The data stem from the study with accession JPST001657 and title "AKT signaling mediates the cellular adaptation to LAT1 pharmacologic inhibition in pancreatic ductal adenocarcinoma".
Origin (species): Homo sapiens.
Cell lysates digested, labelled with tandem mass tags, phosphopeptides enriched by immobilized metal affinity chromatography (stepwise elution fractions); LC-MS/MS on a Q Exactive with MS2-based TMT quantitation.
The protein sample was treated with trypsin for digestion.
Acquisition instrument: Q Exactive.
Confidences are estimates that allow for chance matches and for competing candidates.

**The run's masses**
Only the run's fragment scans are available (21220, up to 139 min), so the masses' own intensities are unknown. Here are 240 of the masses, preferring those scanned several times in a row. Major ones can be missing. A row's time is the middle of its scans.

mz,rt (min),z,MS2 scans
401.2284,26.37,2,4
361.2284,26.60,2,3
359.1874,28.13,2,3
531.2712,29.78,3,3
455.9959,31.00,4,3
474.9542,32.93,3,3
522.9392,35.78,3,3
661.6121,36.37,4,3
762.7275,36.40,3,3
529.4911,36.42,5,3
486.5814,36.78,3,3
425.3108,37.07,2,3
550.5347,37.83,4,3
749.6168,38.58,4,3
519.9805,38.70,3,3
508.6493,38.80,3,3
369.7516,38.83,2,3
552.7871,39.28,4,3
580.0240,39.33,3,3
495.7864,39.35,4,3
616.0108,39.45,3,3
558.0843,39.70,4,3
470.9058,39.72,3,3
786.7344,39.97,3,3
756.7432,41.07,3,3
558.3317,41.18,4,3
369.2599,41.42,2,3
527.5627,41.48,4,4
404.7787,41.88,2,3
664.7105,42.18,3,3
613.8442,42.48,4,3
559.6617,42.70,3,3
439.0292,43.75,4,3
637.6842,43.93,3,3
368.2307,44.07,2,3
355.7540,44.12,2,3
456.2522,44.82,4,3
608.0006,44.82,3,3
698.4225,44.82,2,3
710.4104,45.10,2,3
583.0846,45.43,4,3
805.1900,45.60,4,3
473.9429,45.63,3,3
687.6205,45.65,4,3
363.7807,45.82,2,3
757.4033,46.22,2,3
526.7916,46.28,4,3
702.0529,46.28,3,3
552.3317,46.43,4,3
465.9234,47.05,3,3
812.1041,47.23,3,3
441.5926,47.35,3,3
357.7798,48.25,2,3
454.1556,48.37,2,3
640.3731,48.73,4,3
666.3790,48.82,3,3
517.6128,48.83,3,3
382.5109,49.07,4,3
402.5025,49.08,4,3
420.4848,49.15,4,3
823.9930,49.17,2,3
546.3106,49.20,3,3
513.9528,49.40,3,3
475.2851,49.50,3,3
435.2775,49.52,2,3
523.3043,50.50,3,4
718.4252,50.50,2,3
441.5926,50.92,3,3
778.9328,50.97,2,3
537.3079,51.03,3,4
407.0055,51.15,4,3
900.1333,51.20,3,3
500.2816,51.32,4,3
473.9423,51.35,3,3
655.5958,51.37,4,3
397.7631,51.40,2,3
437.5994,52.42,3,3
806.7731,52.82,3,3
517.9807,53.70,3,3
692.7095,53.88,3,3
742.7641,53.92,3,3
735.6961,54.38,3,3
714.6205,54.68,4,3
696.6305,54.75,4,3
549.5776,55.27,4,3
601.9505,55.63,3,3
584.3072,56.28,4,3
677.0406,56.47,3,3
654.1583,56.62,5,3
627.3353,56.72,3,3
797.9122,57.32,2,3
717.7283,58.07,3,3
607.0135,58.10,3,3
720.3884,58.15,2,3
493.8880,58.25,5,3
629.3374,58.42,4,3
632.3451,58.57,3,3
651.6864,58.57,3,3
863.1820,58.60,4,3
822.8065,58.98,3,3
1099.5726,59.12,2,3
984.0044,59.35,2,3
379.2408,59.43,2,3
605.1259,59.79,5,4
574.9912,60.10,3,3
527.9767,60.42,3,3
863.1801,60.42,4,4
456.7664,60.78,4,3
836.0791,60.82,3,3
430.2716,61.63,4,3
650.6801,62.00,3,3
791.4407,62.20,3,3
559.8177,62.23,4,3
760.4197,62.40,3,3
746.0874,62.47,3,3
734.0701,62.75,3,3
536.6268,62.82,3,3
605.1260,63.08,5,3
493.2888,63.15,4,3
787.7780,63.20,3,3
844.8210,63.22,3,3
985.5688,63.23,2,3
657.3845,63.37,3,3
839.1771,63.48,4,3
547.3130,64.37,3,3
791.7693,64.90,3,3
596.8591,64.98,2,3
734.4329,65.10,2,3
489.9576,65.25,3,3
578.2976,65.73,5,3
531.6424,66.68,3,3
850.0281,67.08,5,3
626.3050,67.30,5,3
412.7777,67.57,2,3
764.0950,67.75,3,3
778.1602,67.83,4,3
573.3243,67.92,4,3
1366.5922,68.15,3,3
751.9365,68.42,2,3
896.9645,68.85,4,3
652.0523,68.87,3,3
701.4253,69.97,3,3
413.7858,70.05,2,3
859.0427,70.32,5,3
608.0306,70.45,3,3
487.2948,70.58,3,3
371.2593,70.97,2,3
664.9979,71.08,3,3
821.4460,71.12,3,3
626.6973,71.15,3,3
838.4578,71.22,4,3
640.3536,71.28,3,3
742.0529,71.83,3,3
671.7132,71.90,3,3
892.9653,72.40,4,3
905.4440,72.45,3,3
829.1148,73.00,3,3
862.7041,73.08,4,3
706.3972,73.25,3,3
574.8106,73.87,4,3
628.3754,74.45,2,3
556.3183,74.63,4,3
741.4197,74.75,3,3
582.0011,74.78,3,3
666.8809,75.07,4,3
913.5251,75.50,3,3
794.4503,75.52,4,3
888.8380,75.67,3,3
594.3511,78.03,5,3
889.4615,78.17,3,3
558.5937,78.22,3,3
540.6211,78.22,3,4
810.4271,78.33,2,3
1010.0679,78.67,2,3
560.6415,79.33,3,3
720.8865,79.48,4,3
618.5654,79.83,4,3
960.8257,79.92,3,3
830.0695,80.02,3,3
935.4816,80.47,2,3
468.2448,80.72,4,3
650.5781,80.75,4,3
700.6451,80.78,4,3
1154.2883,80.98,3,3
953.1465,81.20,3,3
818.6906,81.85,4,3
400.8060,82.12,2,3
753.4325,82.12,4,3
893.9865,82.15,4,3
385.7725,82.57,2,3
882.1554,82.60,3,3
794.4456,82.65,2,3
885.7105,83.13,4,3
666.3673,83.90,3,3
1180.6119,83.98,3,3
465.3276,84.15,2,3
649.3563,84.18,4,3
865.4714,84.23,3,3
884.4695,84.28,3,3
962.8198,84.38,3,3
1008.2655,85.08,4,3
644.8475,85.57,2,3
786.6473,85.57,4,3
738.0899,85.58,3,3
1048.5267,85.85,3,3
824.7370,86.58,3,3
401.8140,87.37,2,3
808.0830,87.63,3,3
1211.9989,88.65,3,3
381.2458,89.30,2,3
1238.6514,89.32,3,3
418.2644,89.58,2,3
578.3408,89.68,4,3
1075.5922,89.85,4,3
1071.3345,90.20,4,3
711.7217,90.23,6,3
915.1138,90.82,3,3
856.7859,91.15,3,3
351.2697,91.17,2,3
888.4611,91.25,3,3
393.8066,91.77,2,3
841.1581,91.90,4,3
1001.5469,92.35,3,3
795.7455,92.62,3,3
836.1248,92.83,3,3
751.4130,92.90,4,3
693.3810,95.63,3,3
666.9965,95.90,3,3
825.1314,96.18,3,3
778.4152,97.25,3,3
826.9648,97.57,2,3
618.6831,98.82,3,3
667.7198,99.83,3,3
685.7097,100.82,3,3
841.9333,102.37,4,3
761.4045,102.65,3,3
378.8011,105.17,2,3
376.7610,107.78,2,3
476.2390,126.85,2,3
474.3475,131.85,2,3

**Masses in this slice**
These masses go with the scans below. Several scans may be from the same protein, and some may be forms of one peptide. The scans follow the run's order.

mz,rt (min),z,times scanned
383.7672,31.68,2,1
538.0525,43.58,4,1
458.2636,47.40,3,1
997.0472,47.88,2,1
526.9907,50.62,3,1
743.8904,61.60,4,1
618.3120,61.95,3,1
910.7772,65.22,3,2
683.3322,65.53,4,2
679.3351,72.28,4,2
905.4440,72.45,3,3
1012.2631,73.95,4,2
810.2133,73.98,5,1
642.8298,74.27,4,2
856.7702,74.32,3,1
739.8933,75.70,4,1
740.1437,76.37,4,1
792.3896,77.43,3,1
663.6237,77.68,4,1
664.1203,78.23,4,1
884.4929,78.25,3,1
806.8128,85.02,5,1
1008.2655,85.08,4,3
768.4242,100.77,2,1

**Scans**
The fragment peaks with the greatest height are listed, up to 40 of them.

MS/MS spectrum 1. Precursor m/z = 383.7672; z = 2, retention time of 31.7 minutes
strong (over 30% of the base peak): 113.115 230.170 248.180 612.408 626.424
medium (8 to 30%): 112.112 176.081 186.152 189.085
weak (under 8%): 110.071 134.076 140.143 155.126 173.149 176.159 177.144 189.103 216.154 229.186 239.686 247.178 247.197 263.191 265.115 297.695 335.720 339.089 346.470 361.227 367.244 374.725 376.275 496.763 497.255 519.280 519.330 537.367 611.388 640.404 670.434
Peak identities: -
Candidate sequences: unknown

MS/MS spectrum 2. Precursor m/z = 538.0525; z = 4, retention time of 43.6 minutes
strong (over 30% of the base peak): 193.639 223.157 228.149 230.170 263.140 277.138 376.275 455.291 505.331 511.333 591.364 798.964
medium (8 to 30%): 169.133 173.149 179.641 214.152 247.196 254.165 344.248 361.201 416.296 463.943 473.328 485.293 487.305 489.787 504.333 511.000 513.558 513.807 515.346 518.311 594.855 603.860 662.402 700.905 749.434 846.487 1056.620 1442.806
Peak identities: y1 376.275, y2 504.333, y3 591.364, y4 662.402, y5 749.434, y6 846.487, y8 1056.620, y11^2+ 700.905, y13^2+ 798.964, b1^2+ 193.639, b2^2+ 277.138, y2-17 487.305, b2-98 455.291, b2-98^2+ 228.149, prec-98^4+ 513.558, tag ion 230.170, prec-98^4+ iso1 513.807
Candidate sequences:
#1 [+229.1629]-RS[+79.9663]PVSTRPLPSASQK[+229.1629] (secure)
Source protein: Protein LSM14 homolog A (LSM14A, Q8ND56)

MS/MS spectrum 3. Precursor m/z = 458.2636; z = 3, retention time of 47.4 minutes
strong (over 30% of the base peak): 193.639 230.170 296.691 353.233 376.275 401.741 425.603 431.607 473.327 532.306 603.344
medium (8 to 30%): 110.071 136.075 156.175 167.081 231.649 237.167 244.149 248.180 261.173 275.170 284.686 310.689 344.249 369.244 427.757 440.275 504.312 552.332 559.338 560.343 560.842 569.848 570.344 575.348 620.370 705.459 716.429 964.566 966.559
Peak identities: y1 376.275, y2 473.327, y2^2+ 237.167, b1^2+ 193.639, b2^2+ 275.170, b3 620.370, b3^2+ 310.689, b2-17 532.306, b3-17 603.344, b4-17 716.429, b5-98^2+ 401.741, prec-98^3+ 425.603, Y immonium 136.075, tag ion 230.170
Candidate sequences:
#1 [+229.1629]-RYALS[+79.9663]PK[+229.1629] (secure)
Source protein: Protein FAM98B (FAM98B, Q52LJ0)

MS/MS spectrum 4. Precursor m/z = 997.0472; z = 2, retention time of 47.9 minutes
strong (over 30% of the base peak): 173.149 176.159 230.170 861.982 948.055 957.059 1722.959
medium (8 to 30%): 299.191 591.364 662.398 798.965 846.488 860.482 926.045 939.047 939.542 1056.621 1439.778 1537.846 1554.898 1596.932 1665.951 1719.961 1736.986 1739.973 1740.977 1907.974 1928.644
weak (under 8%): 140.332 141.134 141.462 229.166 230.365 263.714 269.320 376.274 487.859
Against scan 2, the neutral mass is about 156.10 Da lighter. Shared peaks include scan 2's y1, y3, y4, y6, y8 and y13^2+.
Peak identities: y1 376.274, y3 591.364, y4 662.398, y6 846.488, y8 1056.621, y13 1596.932, y13^2+ 798.965, prec-98^2+ 948.055, tag ion 230.170
Candidate sequences:
#1 [+229.1629]-S[+79.9663]PVSTRPLPSASQK[+229.1629] (probable)
Source protein: Protein LSM14 homolog A (LSM14A, Q8ND56)

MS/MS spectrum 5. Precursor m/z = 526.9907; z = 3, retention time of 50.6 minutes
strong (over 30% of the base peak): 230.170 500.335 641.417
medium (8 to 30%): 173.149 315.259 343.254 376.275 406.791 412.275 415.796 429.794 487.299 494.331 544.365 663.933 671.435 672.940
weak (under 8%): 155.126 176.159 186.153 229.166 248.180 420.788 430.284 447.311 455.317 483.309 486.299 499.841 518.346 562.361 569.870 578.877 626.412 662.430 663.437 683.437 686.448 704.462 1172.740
Peak identities: y1 376.275, y2 447.311, y3 544.365, y4 641.417, y5^2+ 499.841, b1 343.254, y2-17 430.284, y7-98^2+ 569.870, b2-98 412.275, b3-98 483.309, b4-98^2+ 420.788, a1 315.259, prec-98^3+ 494.331, tag ion 230.170
Candidate sequences:
#1 [+229.1629]-LS[+79.9663]AK[+229.1629]PPAK[+229.1629] (secure)
Source protein: Non-histone chromosomal protein HMG-14 (HMGN1, P05114)

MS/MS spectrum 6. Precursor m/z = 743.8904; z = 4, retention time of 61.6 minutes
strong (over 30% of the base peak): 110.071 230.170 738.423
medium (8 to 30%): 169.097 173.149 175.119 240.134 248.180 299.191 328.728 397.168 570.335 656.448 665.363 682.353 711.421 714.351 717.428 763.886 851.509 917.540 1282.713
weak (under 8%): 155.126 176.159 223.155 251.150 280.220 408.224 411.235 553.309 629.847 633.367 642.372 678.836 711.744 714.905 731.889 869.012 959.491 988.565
Peak identities: y1 175.119, y6 570.335, y8 738.423, y9 851.509, y10 988.565, b7^2+ 678.836, b8^2+ 714.351, b9^2+ 763.886, y6-17 553.309, b2-98 656.448, b2-98^2+ 328.728, b7-98^2+ 629.847, b8-98^2+ 665.363, b9-98^2+ 714.905, internal PA 169.097, internal HL-28 223.155, internal APA 240.134, internal HL 251.150, internal PAPAA 408.224, H immonium 110.071, tag ion 230.170
Candidate sequences:
#1 [+229.1629]-K[+229.1629]S[+79.9663]PTM[+15.9949]EQAVQTASAHLPAPAAVGR (probable)
Source protein: Protein LSM14 homolog A (LSM14A, Q8ND56)

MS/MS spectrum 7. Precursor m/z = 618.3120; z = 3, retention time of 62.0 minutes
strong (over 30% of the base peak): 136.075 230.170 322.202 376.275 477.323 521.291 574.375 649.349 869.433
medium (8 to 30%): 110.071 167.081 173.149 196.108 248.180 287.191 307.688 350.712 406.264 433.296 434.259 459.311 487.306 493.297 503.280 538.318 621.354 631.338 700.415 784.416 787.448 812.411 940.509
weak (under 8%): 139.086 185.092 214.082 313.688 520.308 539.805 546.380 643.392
Peak identities: y1 376.275, y2 477.323, y3 574.375, b1 287.191, b2 434.259, b3 521.291, b4 649.349, b5 812.411, b6 869.433, y2-18 459.311, y4-98 643.392, y4-98^2+ 322.202, y5-98 700.415, y5-98^2+ 350.712, y6-98 787.448, b3-18 503.280, b4-18 631.338, a2 406.264, a3 493.297, a4 621.354, a5 784.416, Y immonium 136.075, tag ion 230.170
Candidate sequences:
#1 [+229.1629]-GFSQYGVSGS[+79.9663]PTK[+229.1629] (secure)
Source protein: GATOR2 complex protein MIOS (MIOS, Q9NXC5)

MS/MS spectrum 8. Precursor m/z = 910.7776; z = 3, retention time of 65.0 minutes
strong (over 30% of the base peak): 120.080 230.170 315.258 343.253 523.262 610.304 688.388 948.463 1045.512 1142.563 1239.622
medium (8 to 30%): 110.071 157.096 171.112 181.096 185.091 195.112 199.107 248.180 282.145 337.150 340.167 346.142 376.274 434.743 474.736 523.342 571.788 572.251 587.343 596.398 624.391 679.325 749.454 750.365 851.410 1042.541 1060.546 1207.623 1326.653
Peak identities: y5 610.304, y10^2+ 572.251, b1 343.253, b3 587.343, b4 688.388, b8 1060.546, b9 1207.623, y6-98 679.325, y6-98^2+ 340.167, y7-98 750.365, y8-98 851.410, y9-98 948.463, y9-98^2+ 474.736, y10-98 1045.512, y10-98^2+ 523.262, y11-98 1142.563, y11-98^2+ 571.788, y12-98 1239.622, y13-98 1326.653, b3-64 523.342, b4-64 624.391, b8-18 1042.541, a1 315.258, internal SP-28 157.096, internal TP-28 171.112, internal TP-18 181.096, internal SP 185.091, internal PP 195.112, internal TP 199.107, internal SPP 282.145, internal PM[+15.9949]T 346.142, H immonium 110.071, F immonium 120.080, tag ion 230.170
Candidate sequences:
#1 [+229.1629]-IPM[+15.9949]TPTSSFVSPPPPTAS[+79.9663]PHSNR (secure)
Source protein: Interferon regulatory factor 2-binding protein 2 (IRF2BP2, Q7Z5L9)

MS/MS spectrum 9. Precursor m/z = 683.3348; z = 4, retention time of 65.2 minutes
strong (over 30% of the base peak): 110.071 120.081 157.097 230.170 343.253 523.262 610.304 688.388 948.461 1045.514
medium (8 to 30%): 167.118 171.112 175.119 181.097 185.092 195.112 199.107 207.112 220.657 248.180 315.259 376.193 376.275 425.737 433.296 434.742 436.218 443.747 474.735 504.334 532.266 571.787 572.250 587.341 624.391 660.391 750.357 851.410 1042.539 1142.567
Same neutral mass as scan 8, in a different charge state and at about the same time. The peaks in common include scan 8's b1, b3, b4, y5 and y10^2+.
Peak identities: y1 175.119, y3 376.193, y5 610.304, y10^2+ 572.250, b1 343.253, b3 587.341, b4 688.388, y7-98 750.357, y8-98 851.410, y9-98 948.461, y9-98^2+ 474.735, y10-98 1045.514, y10-98^2+ 523.262, y11-98 1142.567, y11-98^2+ 571.787, b4-64 624.391, b8-18 1042.539, a1 315.259, a4 660.391, internal SP-28 157.097, internal PP-28 167.118, internal TP-28 171.112, internal TP-18 181.097, internal SP 185.092, internal PP 195.112, internal TP 199.107, H immonium 110.071, F immonium 120.081, tag ion 230.170
Candidate sequences:
#1 [+229.1629]-IPM[+15.9949]TPTSSFVSPPPPTAS[+79.9663]PHSNR (probable)
Source protein: Interferon regulatory factor 2-binding protein 2 (IRF2BP2, Q7Z5L9)

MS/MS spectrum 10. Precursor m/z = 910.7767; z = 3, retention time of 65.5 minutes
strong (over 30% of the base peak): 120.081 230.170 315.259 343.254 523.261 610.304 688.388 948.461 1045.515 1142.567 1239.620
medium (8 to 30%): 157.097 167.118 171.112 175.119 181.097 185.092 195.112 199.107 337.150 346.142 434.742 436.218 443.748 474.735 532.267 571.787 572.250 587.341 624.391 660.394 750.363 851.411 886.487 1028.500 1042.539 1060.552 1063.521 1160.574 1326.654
Same neutral mass as scan 9, in a different charge state and at about the same time. The peaks in common include scan 9's b1, b3, b4, y1, y5 and y10^2+.
Peak identities: y1 175.119, y5 610.304, y10^2+ 572.250, b1 343.254, b3 587.341, b4 688.388, b6 886.487, b8 1060.552, y7-98 750.363, y8-98 851.411, y9-98 948.461, y9-98^2+ 474.735, y10-98 1045.515, y10-98^2+ 523.261, y11-98 1142.567, y11-98^2+ 571.787, y12-98 1239.620, y13-98 1326.654, b4-64 624.391, b8-18 1042.539, a1 315.259, a4 660.394, internal SP-28 157.097, internal PP-28 167.118, internal TP-28 171.112, internal TP-18 181.097, internal SP 185.092, internal PP 195.112, internal TP 199.107, internal PM[+15.9949]T 346.142, F immonium 120.081, tag ion 230.170
Candidate sequences:
#1 [+229.1629]-IPM[+15.9949]TPTSSFVSPPPPTAS[+79.9663]PHSNR (secure)
Source protein: Interferon regulatory factor 2-binding protein 2 (IRF2BP2, Q7Z5L9)

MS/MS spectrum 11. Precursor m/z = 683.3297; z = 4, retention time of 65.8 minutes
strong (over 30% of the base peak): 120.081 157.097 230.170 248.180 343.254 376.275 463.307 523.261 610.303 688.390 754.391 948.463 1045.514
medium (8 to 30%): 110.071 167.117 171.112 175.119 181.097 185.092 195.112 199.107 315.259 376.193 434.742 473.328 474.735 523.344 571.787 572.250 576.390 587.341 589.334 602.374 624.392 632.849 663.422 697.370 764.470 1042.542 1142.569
Same neutral mass as scan 10, in a different charge state and at about the same time. Recurring here: that scan's b1, b3, b4, y1, y5 and y10^2+.
Peak identities: y1 175.119, y3 376.193, y5 610.303, y10^2+ 572.250, b1 343.254, b3 587.341, b4 688.390, y9-98 948.463, y9-98^2+ 474.735, y10-98 1045.514, y10-98^2+ 523.261, y11-98 1142.569, y11-98^2+ 571.787, b3-64 523.344, b4-64 624.392, b8-18 1042.542, a1 315.259, internal SP-28 157.097, internal PP-28 167.117, internal TP-28 171.112, internal TP-18 181.097, internal SP 185.092, internal PP 195.112, internal TP 199.107, H immonium 110.071, F immonium 120.081, tag ion 230.170
Candidate sequences:
#1 [+229.1629]-IPM[+15.9949]TPTSSFVSPPPPTAS[+79.9663]PHSNR (favoured)
#2 [+229.1629]-IPM[+15.9949]TPTSSFVSPPPPT[+79.9663]ASPHSNR (outside chance)
Source protein: Interferon regulatory factor 2-binding protein 2 (IRF2BP2, Q7Z5L9)

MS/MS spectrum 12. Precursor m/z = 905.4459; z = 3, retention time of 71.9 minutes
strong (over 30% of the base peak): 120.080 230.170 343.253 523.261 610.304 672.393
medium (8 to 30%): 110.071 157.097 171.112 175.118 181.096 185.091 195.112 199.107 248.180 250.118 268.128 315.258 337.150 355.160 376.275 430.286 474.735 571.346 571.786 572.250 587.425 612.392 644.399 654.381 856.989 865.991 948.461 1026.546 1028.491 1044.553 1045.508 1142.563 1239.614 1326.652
Against scan 10, this peptide measures about 15.99 Da lighter. Recurring here: that scan's b1, y1, y5 and y10^2+. Moved by the same mass: that scan's b3 to 571.346, b4 to 672.393, b8 to 1044.553.
Peak identities: y1 175.118, y5 610.304, y10^2+ 572.250, b1 343.253, b3 571.346, b4 672.393, b8 1044.553, y9-98 948.461, y9-98^2+ 474.735, y10-98 1045.508, y10-98^2+ 523.261, y11-98 1142.563, y11-98^2+ 571.786, y12-98 1239.614, y13-98 1326.652, b4-18 654.381, b8-18 1026.546, a1 315.258, a4 644.399, internal SP-28 157.097, internal TP-28 171.112, internal TP-18 181.096, internal SP 185.091, internal PP 195.112, internal TP 199.107, H immonium 110.071, F immonium 120.080, tag ion 230.170
Candidate sequences:
#1 [+229.1629]-IPMTPTSSFVSPPPPTAS[+79.9663]PHSNR (probable)
#2 [+229.1629]-IPMTPTSSFVSPPPPT[+79.9663]ASPHSNR (outside chance)
Source protein: Interferon regulatory factor 2-binding protein 2 (IRF2BP2, Q7Z5L9)

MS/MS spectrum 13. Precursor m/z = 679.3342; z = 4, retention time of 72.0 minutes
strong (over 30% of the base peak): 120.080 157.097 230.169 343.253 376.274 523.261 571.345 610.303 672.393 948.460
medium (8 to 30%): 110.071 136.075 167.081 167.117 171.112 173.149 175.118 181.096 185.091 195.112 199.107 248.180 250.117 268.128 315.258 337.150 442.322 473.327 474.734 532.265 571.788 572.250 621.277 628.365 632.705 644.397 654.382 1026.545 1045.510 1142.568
Same neutral mass as scan 12, in a different charge state and at about the same time. Recurring here: that scan's b1, b3, b4, y1, y5 and y10^2+.
Peak identities: y1 175.118, y5 610.303, y10^2+ 572.250, b1 343.253, b3 571.345, b4 672.393, y9-98 948.460, y9-98^2+ 474.734, y10-98 1045.510, y10-98^2+ 523.261, y11-98 1142.568, y11-98^2+ 571.788, b4-18 654.382, b8-18 1026.545, a1 315.258, a4 644.397, internal SP-28 157.097, internal SP-18 167.081, internal PP-28 167.117, internal TP-28 171.112, internal TP-18 181.096, internal SP 185.091, internal PP 195.112, internal TP 199.107, H immonium 110.071, F immonium 120.080, tag ion 230.169
Candidate sequences:
#1 [+229.1629]-IPMTPTSSFVSPPPPTAS[+79.9663]PHSNR (favoured)
#2 [+229.1629]-IPMTPTSSFVSPPPPT[+79.9663]ASPHSNR (outside chance)
Source protein: Interferon regulatory factor 2-binding protein 2 (IRF2BP2, Q7Z5L9)

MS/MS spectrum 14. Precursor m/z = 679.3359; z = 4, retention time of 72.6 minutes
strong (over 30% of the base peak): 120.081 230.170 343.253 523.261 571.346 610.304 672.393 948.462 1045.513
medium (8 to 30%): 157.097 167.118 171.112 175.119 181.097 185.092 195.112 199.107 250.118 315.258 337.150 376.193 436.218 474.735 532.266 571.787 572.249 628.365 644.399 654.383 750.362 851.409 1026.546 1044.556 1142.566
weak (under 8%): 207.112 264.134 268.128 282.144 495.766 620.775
Same neutral mass as scan 12, in a different charge state. Shared peaks include scan 12's b1, b3, b4, b8, y1, y5 and y10^2+.
Peak identities: y1 175.119, y3 376.193, y5 610.304, y10^2+ 572.249, y11^2+ 620.775, b1 343.253, b3 571.346, b4 672.393, b8 1044.556, y7-98 750.362, y8-98 851.409, y9-98 948.462, y9-98^2+ 474.735, y10-98 1045.513, y10-98^2+ 523.261, y11-98 1142.566, y11-98^2+ 571.787, b4-18 654.383, b8-18 1026.546, a1 315.258, a4 644.399, internal SP-28 157.097, internal PP-28 167.118, internal TP-28 171.112, internal TP-18 181.097, internal SP 185.092, internal PP 195.112, internal TP 199.107, internal SPP-18 264.134, internal SPP 282.144, F immonium 120.081, tag ion 230.170
Candidate sequences:
#1 [+229.1629]-IPMTPTSSFVSPPPPTAS[+79.9663]PHSNR (probable)
Source protein: Interferon regulatory factor 2-binding protein 2 (IRF2BP2, Q7Z5L9)

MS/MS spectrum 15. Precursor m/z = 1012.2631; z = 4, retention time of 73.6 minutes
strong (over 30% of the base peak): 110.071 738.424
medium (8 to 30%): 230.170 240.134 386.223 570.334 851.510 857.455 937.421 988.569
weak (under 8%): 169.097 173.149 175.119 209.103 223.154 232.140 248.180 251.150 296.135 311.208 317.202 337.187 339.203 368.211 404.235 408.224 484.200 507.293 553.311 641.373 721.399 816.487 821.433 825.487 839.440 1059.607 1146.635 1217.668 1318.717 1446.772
Relative to scan 6, the neutral mass is about 1073.49 Da heavier. Recurring here: that scan's y1, y6, y8, y9 and y10.
Peak identities: y1 175.119, y2 232.140, y6 570.334, y7 641.373, y8 738.424, y9 851.510, y10 988.569, y11 1059.607, y12 1146.635, y13 1217.668, y14 1318.717, y15 1446.772, b1 317.202, b2 484.200, b6 937.421, y6-17 553.311, y8-17 721.399, b2-98 386.223, b6-98 839.440, b11-98^2+ 825.487, internal PA 169.097, internal AH 209.103, internal HL-28 223.154, internal APA 240.134, internal HL 251.150, internal SAH 296.135, internal PAPA 337.187, internal PQL 339.203, internal PAPAA 408.224, internal PAPAAV 507.293, H immonium 110.071, tag ion 230.170
Candidate sequences:
#1 [+229.1629]-SS[+79.9663]PQLDPLRK[+229.1629]SPT[+79.9663]M[+15.9949]EQAVQTASAHLPAPAAVGR (uncertain)
#2 [+229.1629]-SS[+79.9663]PQLDPLRK[+229.1629]S[+79.9663]PTM[+15.9949]EQAVQTASAHLPAPAAVGR (uncertain)
Source protein: Protein LSM14 homolog A (LSM14A, Q8ND56)

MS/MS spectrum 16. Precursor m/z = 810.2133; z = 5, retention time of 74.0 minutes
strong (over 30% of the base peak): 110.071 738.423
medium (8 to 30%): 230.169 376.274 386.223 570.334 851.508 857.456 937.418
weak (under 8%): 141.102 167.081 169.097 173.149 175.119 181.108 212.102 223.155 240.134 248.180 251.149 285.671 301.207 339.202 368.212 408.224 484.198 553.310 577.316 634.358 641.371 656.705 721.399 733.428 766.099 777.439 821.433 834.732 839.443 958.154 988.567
Peak identities: y1 175.119, y6 570.334, y6^2+ 285.671, y7 641.371, y8 738.423, y9 851.508, y10 988.567, b2 484.198, b6 937.418, y6-17 553.310, y8-17 721.399, b2-98 386.223, b6-98 839.443, internal PA-28 141.102, internal PA 169.097, internal HL-28 223.155, internal APA 240.134, internal HL 251.149, internal PQL 339.202, internal PAPAA 408.224, H immonium 110.071, tag ion 230.169
Candidate sequences:
#1 [+229.1629]-SS[+79.9663]PQLDPLRK[+229.1629]S[+79.9663]PTM[+15.9949]EQAVQTASAHLPAPAAVGR with an M+1 precursor (outside chance)
#2 [+229.1629]-SS[+79.9663]PQLDPLRK[+229.1629]SPTM[+15.9949]EQAVQTAS[+79.9663]AHLPAPAAVGR with an M+1 precursor (outside chance)
#3 [+229.1629]-S[+79.9663]SPQLDPLRK[+229.1629]S[+79.9663]PTM[+15.9949]EQAVQTASAHLPAPAAVGR with an M+1 precursor (outside chance)
#4 [+229.1629]-SS[+79.9663]PQLDPLRK[+229.1629]SPTM[+15.9949]EQAVQT[+79.9663]ASAHLPAPAAVGR with an M+1 precursor (outside chance)
Source protein: Protein LSM14 homolog A (LSM14A, Q8ND56), if the peptide is right

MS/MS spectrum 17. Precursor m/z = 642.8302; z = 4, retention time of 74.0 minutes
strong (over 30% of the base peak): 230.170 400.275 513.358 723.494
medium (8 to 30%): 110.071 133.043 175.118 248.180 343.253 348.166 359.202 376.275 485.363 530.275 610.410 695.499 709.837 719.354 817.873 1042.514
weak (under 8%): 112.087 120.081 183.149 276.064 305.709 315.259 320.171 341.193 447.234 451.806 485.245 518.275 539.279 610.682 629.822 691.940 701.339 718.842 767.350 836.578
Peak identities: y1 175.118, y3 359.202, b1 343.253, b2 400.275, b3 513.358, b4 610.410, b5 723.494, b6 836.578, y3-18 341.193, y5-98 485.245, y7-98 719.354, y10-98^2+ 530.275, y12-98^2+ 629.822, y13-98^2+ 709.837, y14-98^2+ 767.350, y15-98^2+ 817.873, a1 315.259, a3 485.363, a5 695.499, internal DC[+57.0215] 276.064, H immonium 110.071, R-17 immonium 112.087, C(cam) immonium 133.043, tag ion 230.170
Candidate sequences:
#1 [+229.1629]-LGLPLLTDC[+57.0215]AQPSRPHGS[+79.9663]PSR (probable)
Source protein: RNA polymerase II elongation factor ELL (ELL, P55199)

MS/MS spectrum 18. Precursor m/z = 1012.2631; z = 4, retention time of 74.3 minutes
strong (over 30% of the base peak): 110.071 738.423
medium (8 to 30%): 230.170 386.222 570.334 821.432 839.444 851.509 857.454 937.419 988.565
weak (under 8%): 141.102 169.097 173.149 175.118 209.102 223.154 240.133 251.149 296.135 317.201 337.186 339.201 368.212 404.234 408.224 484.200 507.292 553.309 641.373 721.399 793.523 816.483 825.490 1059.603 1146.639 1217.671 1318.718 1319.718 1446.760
Peak identities: y1 175.118, y6 570.334, y7 641.373, y8 738.423, y9 851.509, y10 988.565, y11 1059.603, y12 1146.639, y13 1217.671, y14 1318.718, b1 317.201, b2 484.200, b6 937.419, y6-17 553.309, y8-17 721.399, b2-98 386.222, b6-98 839.444, internal PA-28 141.102, internal PA 169.097, internal AH 209.102, internal HL-28 223.154, internal APA 240.133, internal HL 251.149, internal SAH 296.135, internal PAPA 337.186, internal PQL 339.201, internal PAPAA 408.224, internal PAPAAV 507.292, H immonium 110.071, tag ion 230.170, y14 iso1 1319.718
Candidate sequences:
#1 [+229.1629]-SS[+79.9663]PQLDPLRK[+229.1629]S[+79.9663]PTM[+15.9949]EQAVQTASAHLPAPAAVGR (uncertain)
#2 [+229.1629]-SS[+79.9663]PQLDPLRK[+229.1629]SPT[+79.9663]M[+15.9949]EQAVQTASAHLPAPAAVGR (uncertain)
Source protein: Protein LSM14 homolog A (LSM14A, Q8ND56)

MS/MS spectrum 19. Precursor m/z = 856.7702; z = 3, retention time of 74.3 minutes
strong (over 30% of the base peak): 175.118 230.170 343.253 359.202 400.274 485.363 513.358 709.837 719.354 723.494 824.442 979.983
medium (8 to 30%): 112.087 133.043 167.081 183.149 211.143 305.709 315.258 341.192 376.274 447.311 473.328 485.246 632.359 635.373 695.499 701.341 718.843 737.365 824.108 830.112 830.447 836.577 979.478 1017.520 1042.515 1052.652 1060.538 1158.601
Same neutral mass as scan 17, in a different charge state and at about the same time. Recurring here: scan 17's b1, b2, b3, b5, b6, y1 and y3.
Peak identities: y1 175.118, y3 359.202, b1 343.253, b2 400.274, b3 513.358, b5 723.494, b6 836.577, b8 1052.652, y3-18 341.192, y5-98 485.246, y7-98 719.354, y13-98^2+ 709.837, y18-98^2+ 979.478, a1 315.258, a3 485.363, a5 695.499, prec-98^3+ 824.108, internal LP-28 183.149, internal LP 211.143, R-17 immonium 112.087, C(cam) immonium 133.043, tag ion 230.170, prec-98^3+ iso1 824.442, y18-98^2+ iso1 979.983
Candidate sequences:
#1 [+229.1629]-LGLPLLTDC[+57.0215]AQPSRPHGS[+79.9663]PSR (probable)
Source protein: RNA polymerase II elongation factor ELL (ELL, P55199)

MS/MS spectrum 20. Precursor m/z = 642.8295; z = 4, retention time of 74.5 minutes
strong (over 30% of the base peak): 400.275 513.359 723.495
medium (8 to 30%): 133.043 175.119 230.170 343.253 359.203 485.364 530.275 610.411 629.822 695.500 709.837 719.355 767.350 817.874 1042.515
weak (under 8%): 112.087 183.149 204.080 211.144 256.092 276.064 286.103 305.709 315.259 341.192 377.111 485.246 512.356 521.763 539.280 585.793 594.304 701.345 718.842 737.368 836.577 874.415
Same neutral mass as scan 19, in a different charge state and at about the same time. Recurring here: scan 19's b1, b2, b3, b5, b6, y1 and y3.
Peak identities: y1 175.119, y3 359.203, b1 343.253, b2 400.275, b3 513.359, b4 610.411, b5 723.495, b6 836.577, b18^3+ 737.368, y3-18 341.192, y5-98 485.246, y7-98 719.355, y10-98^2+ 530.275, y11-98^2+ 594.304, y12-98^2+ 629.822, y13-98^2+ 709.837, y14-98^2+ 767.350, y15-98^2+ 817.874, y16-98^2+ 874.415, a1 315.259, a3 485.364, a5 695.500, internal LP-28 183.149, internal LP 211.144, internal DC[+57.0215] 276.064, internal TDC[+57.0215] 377.111, R-17 immonium 112.087, C(cam) immonium 133.043, tag ion 230.170
Candidate sequences:
#1 [+229.1629]-LGLPLLTDC[+57.0215]AQPSRPHGS[+79.9663]PSR (probable)
Source protein: RNA polymerase II elongation factor ELL (ELL, P55199)

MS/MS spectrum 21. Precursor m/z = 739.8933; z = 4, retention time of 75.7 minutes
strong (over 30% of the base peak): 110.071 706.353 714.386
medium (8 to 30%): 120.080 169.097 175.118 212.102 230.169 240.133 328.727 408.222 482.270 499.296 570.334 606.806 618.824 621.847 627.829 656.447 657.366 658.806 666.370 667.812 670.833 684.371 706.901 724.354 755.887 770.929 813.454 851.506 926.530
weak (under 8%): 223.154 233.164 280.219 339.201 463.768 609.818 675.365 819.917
Compared with scan 6, the neutral mass is about 15.99 Da lighter. Shared peaks include that scan's y1, y6 and y9. Shifted by that mass, divided by the ion's charge: scan 6's b7^2+ to 670.833, b8^2+ to 706.353, b9^2+ to 755.887.
Peak identities: y1 175.118, y6 570.334, y9 851.506, b6^2+ 606.806, b7^2+ 670.833, b8^2+ 706.353, b9^2+ 755.887, b10^2+ 819.917, b2-98 656.447, b2-98^2+ 328.727, b7-98^2+ 621.847, b8-98^2+ 657.366, b9-98^2+ 706.901, b10-98^2+ 770.929, internal PA 169.097, internal APA 240.133, internal PAAV 339.201, internal PAPAA 408.222, H immonium 110.071, tag ion 230.169
Candidate sequences:
#1 [+229.1629]-K[+229.1629]S[+79.9663]PTMEQAVQTASAHLPAPAAVGR (probable)
Source protein: Protein LSM14 homolog A (LSM14A, Q8ND56)

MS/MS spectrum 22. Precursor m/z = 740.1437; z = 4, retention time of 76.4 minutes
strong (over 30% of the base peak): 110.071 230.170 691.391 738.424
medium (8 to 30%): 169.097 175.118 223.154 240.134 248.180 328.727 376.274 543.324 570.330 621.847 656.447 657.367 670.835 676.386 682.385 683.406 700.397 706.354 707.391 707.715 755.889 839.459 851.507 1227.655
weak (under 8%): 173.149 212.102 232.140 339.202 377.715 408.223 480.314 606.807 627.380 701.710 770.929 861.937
Peak identities: y1 175.118, y2 232.140, y6 570.330, y8 738.424, y9 851.507, b2^2+ 377.715, b6^2+ 606.807, b7^2+ 670.835, b8^2+ 706.354, b9^2+ 755.889, b2-98 656.447, b2-98^2+ 328.727, b7-98^2+ 621.847, b8-98^2+ 657.367, b10-98^2+ 770.929, internal PA 169.097, internal APA 240.134, internal PAAV 339.202, internal PAPAA 408.223, H immonium 110.071, tag ion 230.170
Candidate sequences:
#1 [+229.1629]-K[+229.1629]S[+79.9663]PTMEQAVQTASAHLPAPAAVGR with an M+1 precursor (probable)
Source protein: Protein LSM14 homolog A (LSM14A, Q8ND56)

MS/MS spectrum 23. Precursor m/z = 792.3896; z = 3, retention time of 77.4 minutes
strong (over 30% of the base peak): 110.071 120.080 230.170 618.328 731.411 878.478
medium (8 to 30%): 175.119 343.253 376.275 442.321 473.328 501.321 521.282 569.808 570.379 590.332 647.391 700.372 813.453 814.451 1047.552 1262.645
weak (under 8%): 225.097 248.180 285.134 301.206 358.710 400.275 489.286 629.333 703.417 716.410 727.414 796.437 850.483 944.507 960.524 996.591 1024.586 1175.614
Peak identities: y1 175.119, b1 301.206, b3 489.286, b4 618.328, b5 731.411, b6 878.478, y6-98 629.333, y7-98 700.372, y8-98 813.453, y9-98 960.524, y10-98 1047.552, y11-98 1175.614, y12-98 1262.645, a4 590.332, a5 703.417, a6 850.483, internal HS 225.097, internal FH 285.134, H immonium 110.071, F immonium 120.080, tag ion 230.170
Candidate sequences:
#1 [+229.1629]-ATSEIFHSQSFLATGS[+79.9663]NLR (probable)
#2 [+229.1629]-ATSEIFHSQSFLAT[+79.9663]GSNLR (outside chance)
Source protein: Septin-10 (SEPTIN10, Q9P0V9)

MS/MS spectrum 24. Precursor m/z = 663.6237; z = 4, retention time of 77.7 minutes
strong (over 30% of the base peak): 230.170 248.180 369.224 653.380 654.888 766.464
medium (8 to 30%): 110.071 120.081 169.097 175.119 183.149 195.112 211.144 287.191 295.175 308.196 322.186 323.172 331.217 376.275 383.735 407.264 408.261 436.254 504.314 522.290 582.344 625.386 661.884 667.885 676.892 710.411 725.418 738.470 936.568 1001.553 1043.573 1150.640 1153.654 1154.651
Peak identities: y1 175.119, y3 369.224, b1 331.217, b4 582.344, b5 653.380, b6 766.464, b8 936.568, y10-98 1043.573, y10-98^2+ 522.290, y13-98^2+ 676.892, y14-98^2+ 725.418, a5 625.386, a6 738.470, internal PPL 308.196, internal PPGA 323.172, internal PPLV 407.264, internal PPGAL 436.254, internal PPPLV 504.314, tag ion 230.170
Candidate sequences:
#1 [+229.1629]-TPPGALLGAPPPLVPAPRPSS[+79.9663]PPR (favoured)
#2 [+229.1629]-TPPGALLGAPPPLVPAPRPS[+79.9663]SPPR (outside chance)
Source protein: Probable fibrosin-1 (FBRS, Q9HAH7)

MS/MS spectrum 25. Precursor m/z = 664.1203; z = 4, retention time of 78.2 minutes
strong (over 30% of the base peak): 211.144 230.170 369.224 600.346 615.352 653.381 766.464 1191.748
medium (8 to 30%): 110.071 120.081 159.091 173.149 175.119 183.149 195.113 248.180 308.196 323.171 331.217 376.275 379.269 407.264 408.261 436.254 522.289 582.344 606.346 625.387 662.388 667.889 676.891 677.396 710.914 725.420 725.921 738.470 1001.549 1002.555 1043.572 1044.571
Peak identities: y1 175.119, y3 369.224, b1 331.217, b4 582.344, b5 653.381, b6 766.464, y10-98 1043.572, y10-98^2+ 522.289, y13-98^2+ 676.891, y14-98^2+ 725.420, a5 625.387, a6 738.470, internal PPL 308.196, internal PPGA 323.171, internal PPLV 407.264, internal PPGAL 436.254, tag ion 230.170, y13-98^2+ iso1 677.396, y14-98^2+ iso1 725.921, y10-98 iso1 1044.571
Candidate sequences:
#1 [+229.1629]-TPPGALLGAPPPLVPAPRPSS[+79.9663]PPR with an M+2 precursor (favoured)
#2 [+229.1629]-TPPGALLGAPPPLVPAPRPS[+79.9663]SPPR with an M+2 precursor (outside chance)
Source protein: Probable fibrosin-1 (FBRS, Q9HAH7)

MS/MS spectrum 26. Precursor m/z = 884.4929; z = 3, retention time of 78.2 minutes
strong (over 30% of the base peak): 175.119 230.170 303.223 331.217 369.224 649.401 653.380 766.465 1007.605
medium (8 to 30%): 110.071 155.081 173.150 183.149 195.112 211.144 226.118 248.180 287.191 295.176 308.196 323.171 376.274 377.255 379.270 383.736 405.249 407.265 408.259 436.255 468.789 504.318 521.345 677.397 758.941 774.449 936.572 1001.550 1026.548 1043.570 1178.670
Peak identities: y1 175.119, y3 369.224, b1 331.217, b5 653.380, b6 766.465, b8 936.572, b9 1007.605, y10-98 1043.570, a1 303.223, internal PGA 226.118, internal PPL 308.196, internal PPGA 323.171, internal PPPL 405.249, internal PPLV 407.265, internal PPGAL 436.255, internal PPPLV 504.318, tag ion 230.170
Candidate sequences:
#1 [+229.1629]-TPPGALLGAPPPLVPAPRPSS[+79.9663]PPR (favoured)
#2 [+229.1629]-TPPGALLGAPPPLVPAPRPS[+79.9663]SPPR (outside chance)
Source protein: Probable fibrosin-1 (FBRS, Q9HAH7)

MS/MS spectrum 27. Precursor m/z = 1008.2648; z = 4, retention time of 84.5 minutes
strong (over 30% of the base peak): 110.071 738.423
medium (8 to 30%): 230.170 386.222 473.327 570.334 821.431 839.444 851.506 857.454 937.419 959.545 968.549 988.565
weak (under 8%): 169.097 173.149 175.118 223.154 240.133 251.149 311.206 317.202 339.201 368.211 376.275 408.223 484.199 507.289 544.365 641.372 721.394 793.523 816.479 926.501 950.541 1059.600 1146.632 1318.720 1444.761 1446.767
Relative to scan 21, the neutral mass is about 1073.49 Da heavier. Recurring here: that scan's y1, y6 and y9.
Peak identities: y1 175.118, y6 570.334, y7 641.372, y8 738.423, y9 851.506, y10 988.565, y11 1059.600, y12 1146.632, y14 1318.720, y15 1446.767, b1 317.202, b2 484.199, b6 937.419, y8-17 721.394, b2-98 386.222, b6-98 839.444, internal PA 169.097, internal HL-28 223.154, internal APA 240.133, internal HL 251.149, internal PQL 339.201, internal PAPAA 408.223, internal PAPAAV 507.289, H immonium 110.071, tag ion 230.170
Candidate sequences:
#1 [+229.1629]-SS[+79.9663]PQLDPLRK[+229.1629]S[+79.9663]PTMEQAVQTASAHLPAPAAVGR (favoured)
#2 [+229.1629]-SS[+79.9663]PQLDPLRK[+229.1629]SPT[+79.9663]MEQAVQTASAHLPAPAAVGR (outside chance)
Source protein: Protein LSM14 homolog A (LSM14A, Q8ND56)

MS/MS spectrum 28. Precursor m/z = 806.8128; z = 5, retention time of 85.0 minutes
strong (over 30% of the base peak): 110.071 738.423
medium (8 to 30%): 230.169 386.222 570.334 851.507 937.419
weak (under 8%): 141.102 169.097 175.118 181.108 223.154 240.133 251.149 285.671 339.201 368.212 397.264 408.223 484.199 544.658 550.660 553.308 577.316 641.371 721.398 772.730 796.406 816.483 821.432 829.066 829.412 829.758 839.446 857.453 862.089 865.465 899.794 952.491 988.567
Relative to scan 21, this peptide measures about 1073.48 Da heavier. The peaks in common include that scan's y1, y6 and y9.
Peak identities: y1 175.118, y6 570.334, y6^2+ 285.671, y7 641.371, y8 738.423, y9 851.507, y10 988.567, b2 484.199, b6 937.419, b17^3+ 829.066, b18^3+ 862.089, y6-17 553.308, y8-17 721.398, b2-98 386.222, b6-98 839.446, b11-98^2+ 865.465, internal PA-28 141.102, internal PA 169.097, internal HL-28 223.154, internal APA 240.133, internal HL 251.149, internal PQL 339.201, internal PAPAA 408.223, H immonium 110.071, tag ion 230.169
Candidate sequences:
#1 [+229.1629]-SS[+79.9663]PQLDPLRK[+229.1629]S[+79.9663]PTMEQAVQTASAHLPAPAAVGR (uncertain)
#2 [+229.1629]-S[+79.9663]SPQLDPLRK[+229.1629]S[+79.9663]PTMEQAVQTASAHLPAPAAVGR (outside chance)
#3 [+229.1629]-SS[+79.9663]PQLDPLRK[+229.1629]SPTMEQAVQTAS[+79.9663]AHLPAPAAVGR (outside chance)
Source protein: Protein LSM14 homolog A (LSM14A, Q8ND56), if the peptide is right

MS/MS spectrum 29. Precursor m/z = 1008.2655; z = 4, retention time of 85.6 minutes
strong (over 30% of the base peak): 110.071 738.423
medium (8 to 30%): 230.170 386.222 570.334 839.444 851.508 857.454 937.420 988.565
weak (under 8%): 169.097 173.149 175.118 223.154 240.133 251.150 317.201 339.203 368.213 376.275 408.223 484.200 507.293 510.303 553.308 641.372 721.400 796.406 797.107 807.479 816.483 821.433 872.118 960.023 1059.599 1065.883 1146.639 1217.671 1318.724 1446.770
Against scan 21, the neutral mass is about 1073.49 Da heavier. Recurring here: scan 21's y1, y6 and y9.
Peak identities: y1 175.118, y6 570.334, y7 641.372, y8 738.423, y9 851.508, y10 988.565, y11 1059.599, y12 1146.639, y13 1217.671, y14 1318.724, y15 1446.770, b1 317.201, b2 484.200, b6 937.420, y6-17 553.308, y8-17 721.400, b2-98 386.222, b6-98 839.444, internal PA 169.097, internal HL-28 223.154, internal APA 240.133, internal HL 251.150, internal PQL 339.203, internal PAPAA 408.223, internal PAPAAV 507.293, H immonium 110.071, tag ion 230.170
Candidate sequences:
#1 [+229.1629]-SS[+79.9663]PQLDPLRK[+229.1629]S[+79.9663]PTMEQAVQTASAHLPAPAAVGR (favoured)
#2 [+229.1629]-SS[+79.9663]PQLDPLRK[+229.1629]SPT[+79.9663]MEQAVQTASAHLPAPAAVGR (outside chance)
Source protein: Protein LSM14 homolog A (LSM14A, Q8ND56)

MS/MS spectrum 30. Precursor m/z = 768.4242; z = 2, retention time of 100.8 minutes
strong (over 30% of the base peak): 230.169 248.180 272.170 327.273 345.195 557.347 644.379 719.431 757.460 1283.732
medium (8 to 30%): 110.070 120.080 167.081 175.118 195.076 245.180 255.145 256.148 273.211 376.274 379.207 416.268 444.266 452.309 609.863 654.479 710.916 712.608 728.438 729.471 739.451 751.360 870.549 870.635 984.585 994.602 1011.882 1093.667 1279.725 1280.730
Peak identities: y1 175.118, y2 272.170, b1 345.195, b2 444.266, b3 557.347, b4 644.379, b5 757.460, b6 870.549, b7 984.585, y2-17 255.145, y9-98 994.602, y10-98 1093.667, b5-18 739.451, a2 416.268, a5 729.471, prec-98^2+ 719.431, tag ion 230.169
Candidate sequences:
#1 [+229.1629]-DVLSLLNLS[+79.9663]PR (secure)
Source protein: Tetratricopeptide repeat protein 28 (TTC28, Q96AY4)

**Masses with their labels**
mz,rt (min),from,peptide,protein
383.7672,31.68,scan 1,unknown,-
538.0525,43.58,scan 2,[+229.1629]-RS[+79.9663]PVSTRPLPSASQK[+229.1629],LSM14A
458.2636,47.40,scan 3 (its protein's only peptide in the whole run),[+229.1629]-RYALS[+79.9663]PK[+229.1629],FAM98B (rests on one peptide)
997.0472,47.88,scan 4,[+229.1629]-S[+79.9663]PVSTRPLPSASQK[+229.1629],LSM14A
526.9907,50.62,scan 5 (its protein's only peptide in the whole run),[+229.1629]-LS[+79.9663]AK[+229.1629]PPAK[+229.1629],HMGN1 (rests on one peptide)
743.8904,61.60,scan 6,[+229.1629]-K[+229.1629]S[+79.9663]PTM[+15.9949]EQAVQTASAHLPAPAAVGR,LSM14A
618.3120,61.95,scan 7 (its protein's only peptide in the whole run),[+229.1629]-GFSQYGVSGS[+79.9663]PTK[+229.1629],MIOS (rests on one peptide)
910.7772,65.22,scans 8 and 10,[+229.1629]-IPM[+15.9949]TPTSSFVSPPPPTAS[+79.9663]PHSNR,IRF2BP2
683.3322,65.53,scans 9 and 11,[+229.1629]-IPM[+15.9949]TPTSSFVSPPPPTAS[+79.9663]PHSNR,IRF2BP2
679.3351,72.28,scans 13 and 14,[+229.1629]-IPMTPTSSFVSPPPPTAS[+79.9663]PHSNR,IRF2BP2
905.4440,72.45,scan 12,[+229.1629]-IPMTPTSSFVSPPPPTAS[+79.9663]PHSNR (site uncertain),IRF2BP2
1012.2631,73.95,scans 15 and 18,[+229.1629]-SS[+79.9663]PQLDPLRK[+229.1629]SPT[+79.9663]M[+15.9949]EQAVQTASAHLPAPAAVGR (site uncertain),LSM14A
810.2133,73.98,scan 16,[+229.1629]-SS[+79.9663]PQLDPLRK[+229.1629]S[+79.9663]PTM[+15.9949]EQAVQTASAHLPAPAAVGR with an M+1 precursor (only a guess),"LSM14A, if the peptide is right"
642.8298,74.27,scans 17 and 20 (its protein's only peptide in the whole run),[+229.1629]-LGLPLLTDC[+57.0215]AQPSRPHGS[+79.9663]PSR,ELL (rests on one peptide)
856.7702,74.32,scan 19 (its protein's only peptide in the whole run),[+229.1629]-LGLPLLTDC[+57.0215]AQPSRPHGS[+79.9663]PSR,ELL (rests on one peptide)
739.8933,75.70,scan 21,[+229.1629]-K[+229.1629]S[+79.9663]PTMEQAVQTASAHLPAPAAVGR,LSM14A
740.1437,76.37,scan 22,[+229.1629]-K[+229.1629]S[+79.9663]PTMEQAVQTASAHLPAPAAVGR with an M+1 precursor,LSM14A
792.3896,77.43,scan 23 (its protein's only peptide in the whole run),[+229.1629]-ATSEIFHSQSFLATGS[+79.9663]NLR (site uncertain),SEPTIN10 (rests on one peptide)
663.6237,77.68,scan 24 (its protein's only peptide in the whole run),[+229.1629]-TPPGALLGAPPPLVPAPRPSS[+79.9663]PPR (site uncertain),FBRS (rests on one peptide)
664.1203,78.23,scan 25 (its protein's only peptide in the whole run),[+229.1629]-TPPGALLGAPPPLVPAPRPSS[+79.9663]PPR with an M+2 precursor (site uncertain),FBRS (rests on one peptide)
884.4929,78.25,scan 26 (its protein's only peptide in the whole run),[+229.1629]-TPPGALLGAPPPLVPAPRPSS[+79.9663]PPR (site uncertain),FBRS (rests on one peptide)
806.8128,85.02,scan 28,[+229.1629]-SS[+79.9663]PQLDPLRK[+229.1629]S[+79.9663]PTMEQAVQTASAHLPAPAAVGR (uncertain),"LSM14A, if the peptide is right"
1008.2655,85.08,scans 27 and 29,[+229.1629]-SS[+79.9663]PQLDPLRK[+229.1629]S[+79.9663]PTMEQAVQTASAHLPAPAAVGR (site uncertain),LSM14A
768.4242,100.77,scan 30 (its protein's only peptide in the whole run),[+229.1629]-DVLSLLNLS[+79.9663]PR,TTC28 (rests on one peptide)

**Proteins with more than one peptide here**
- Scans 2, 4, 6, 15, 18, 21, 22, 27 and 29: 4 peptides of Protein LSM14 homolog A (LSM14A, Q8ND56). These scans cover residues 182-229 of its 463 residues. Scans 16 and 28 may belong here too.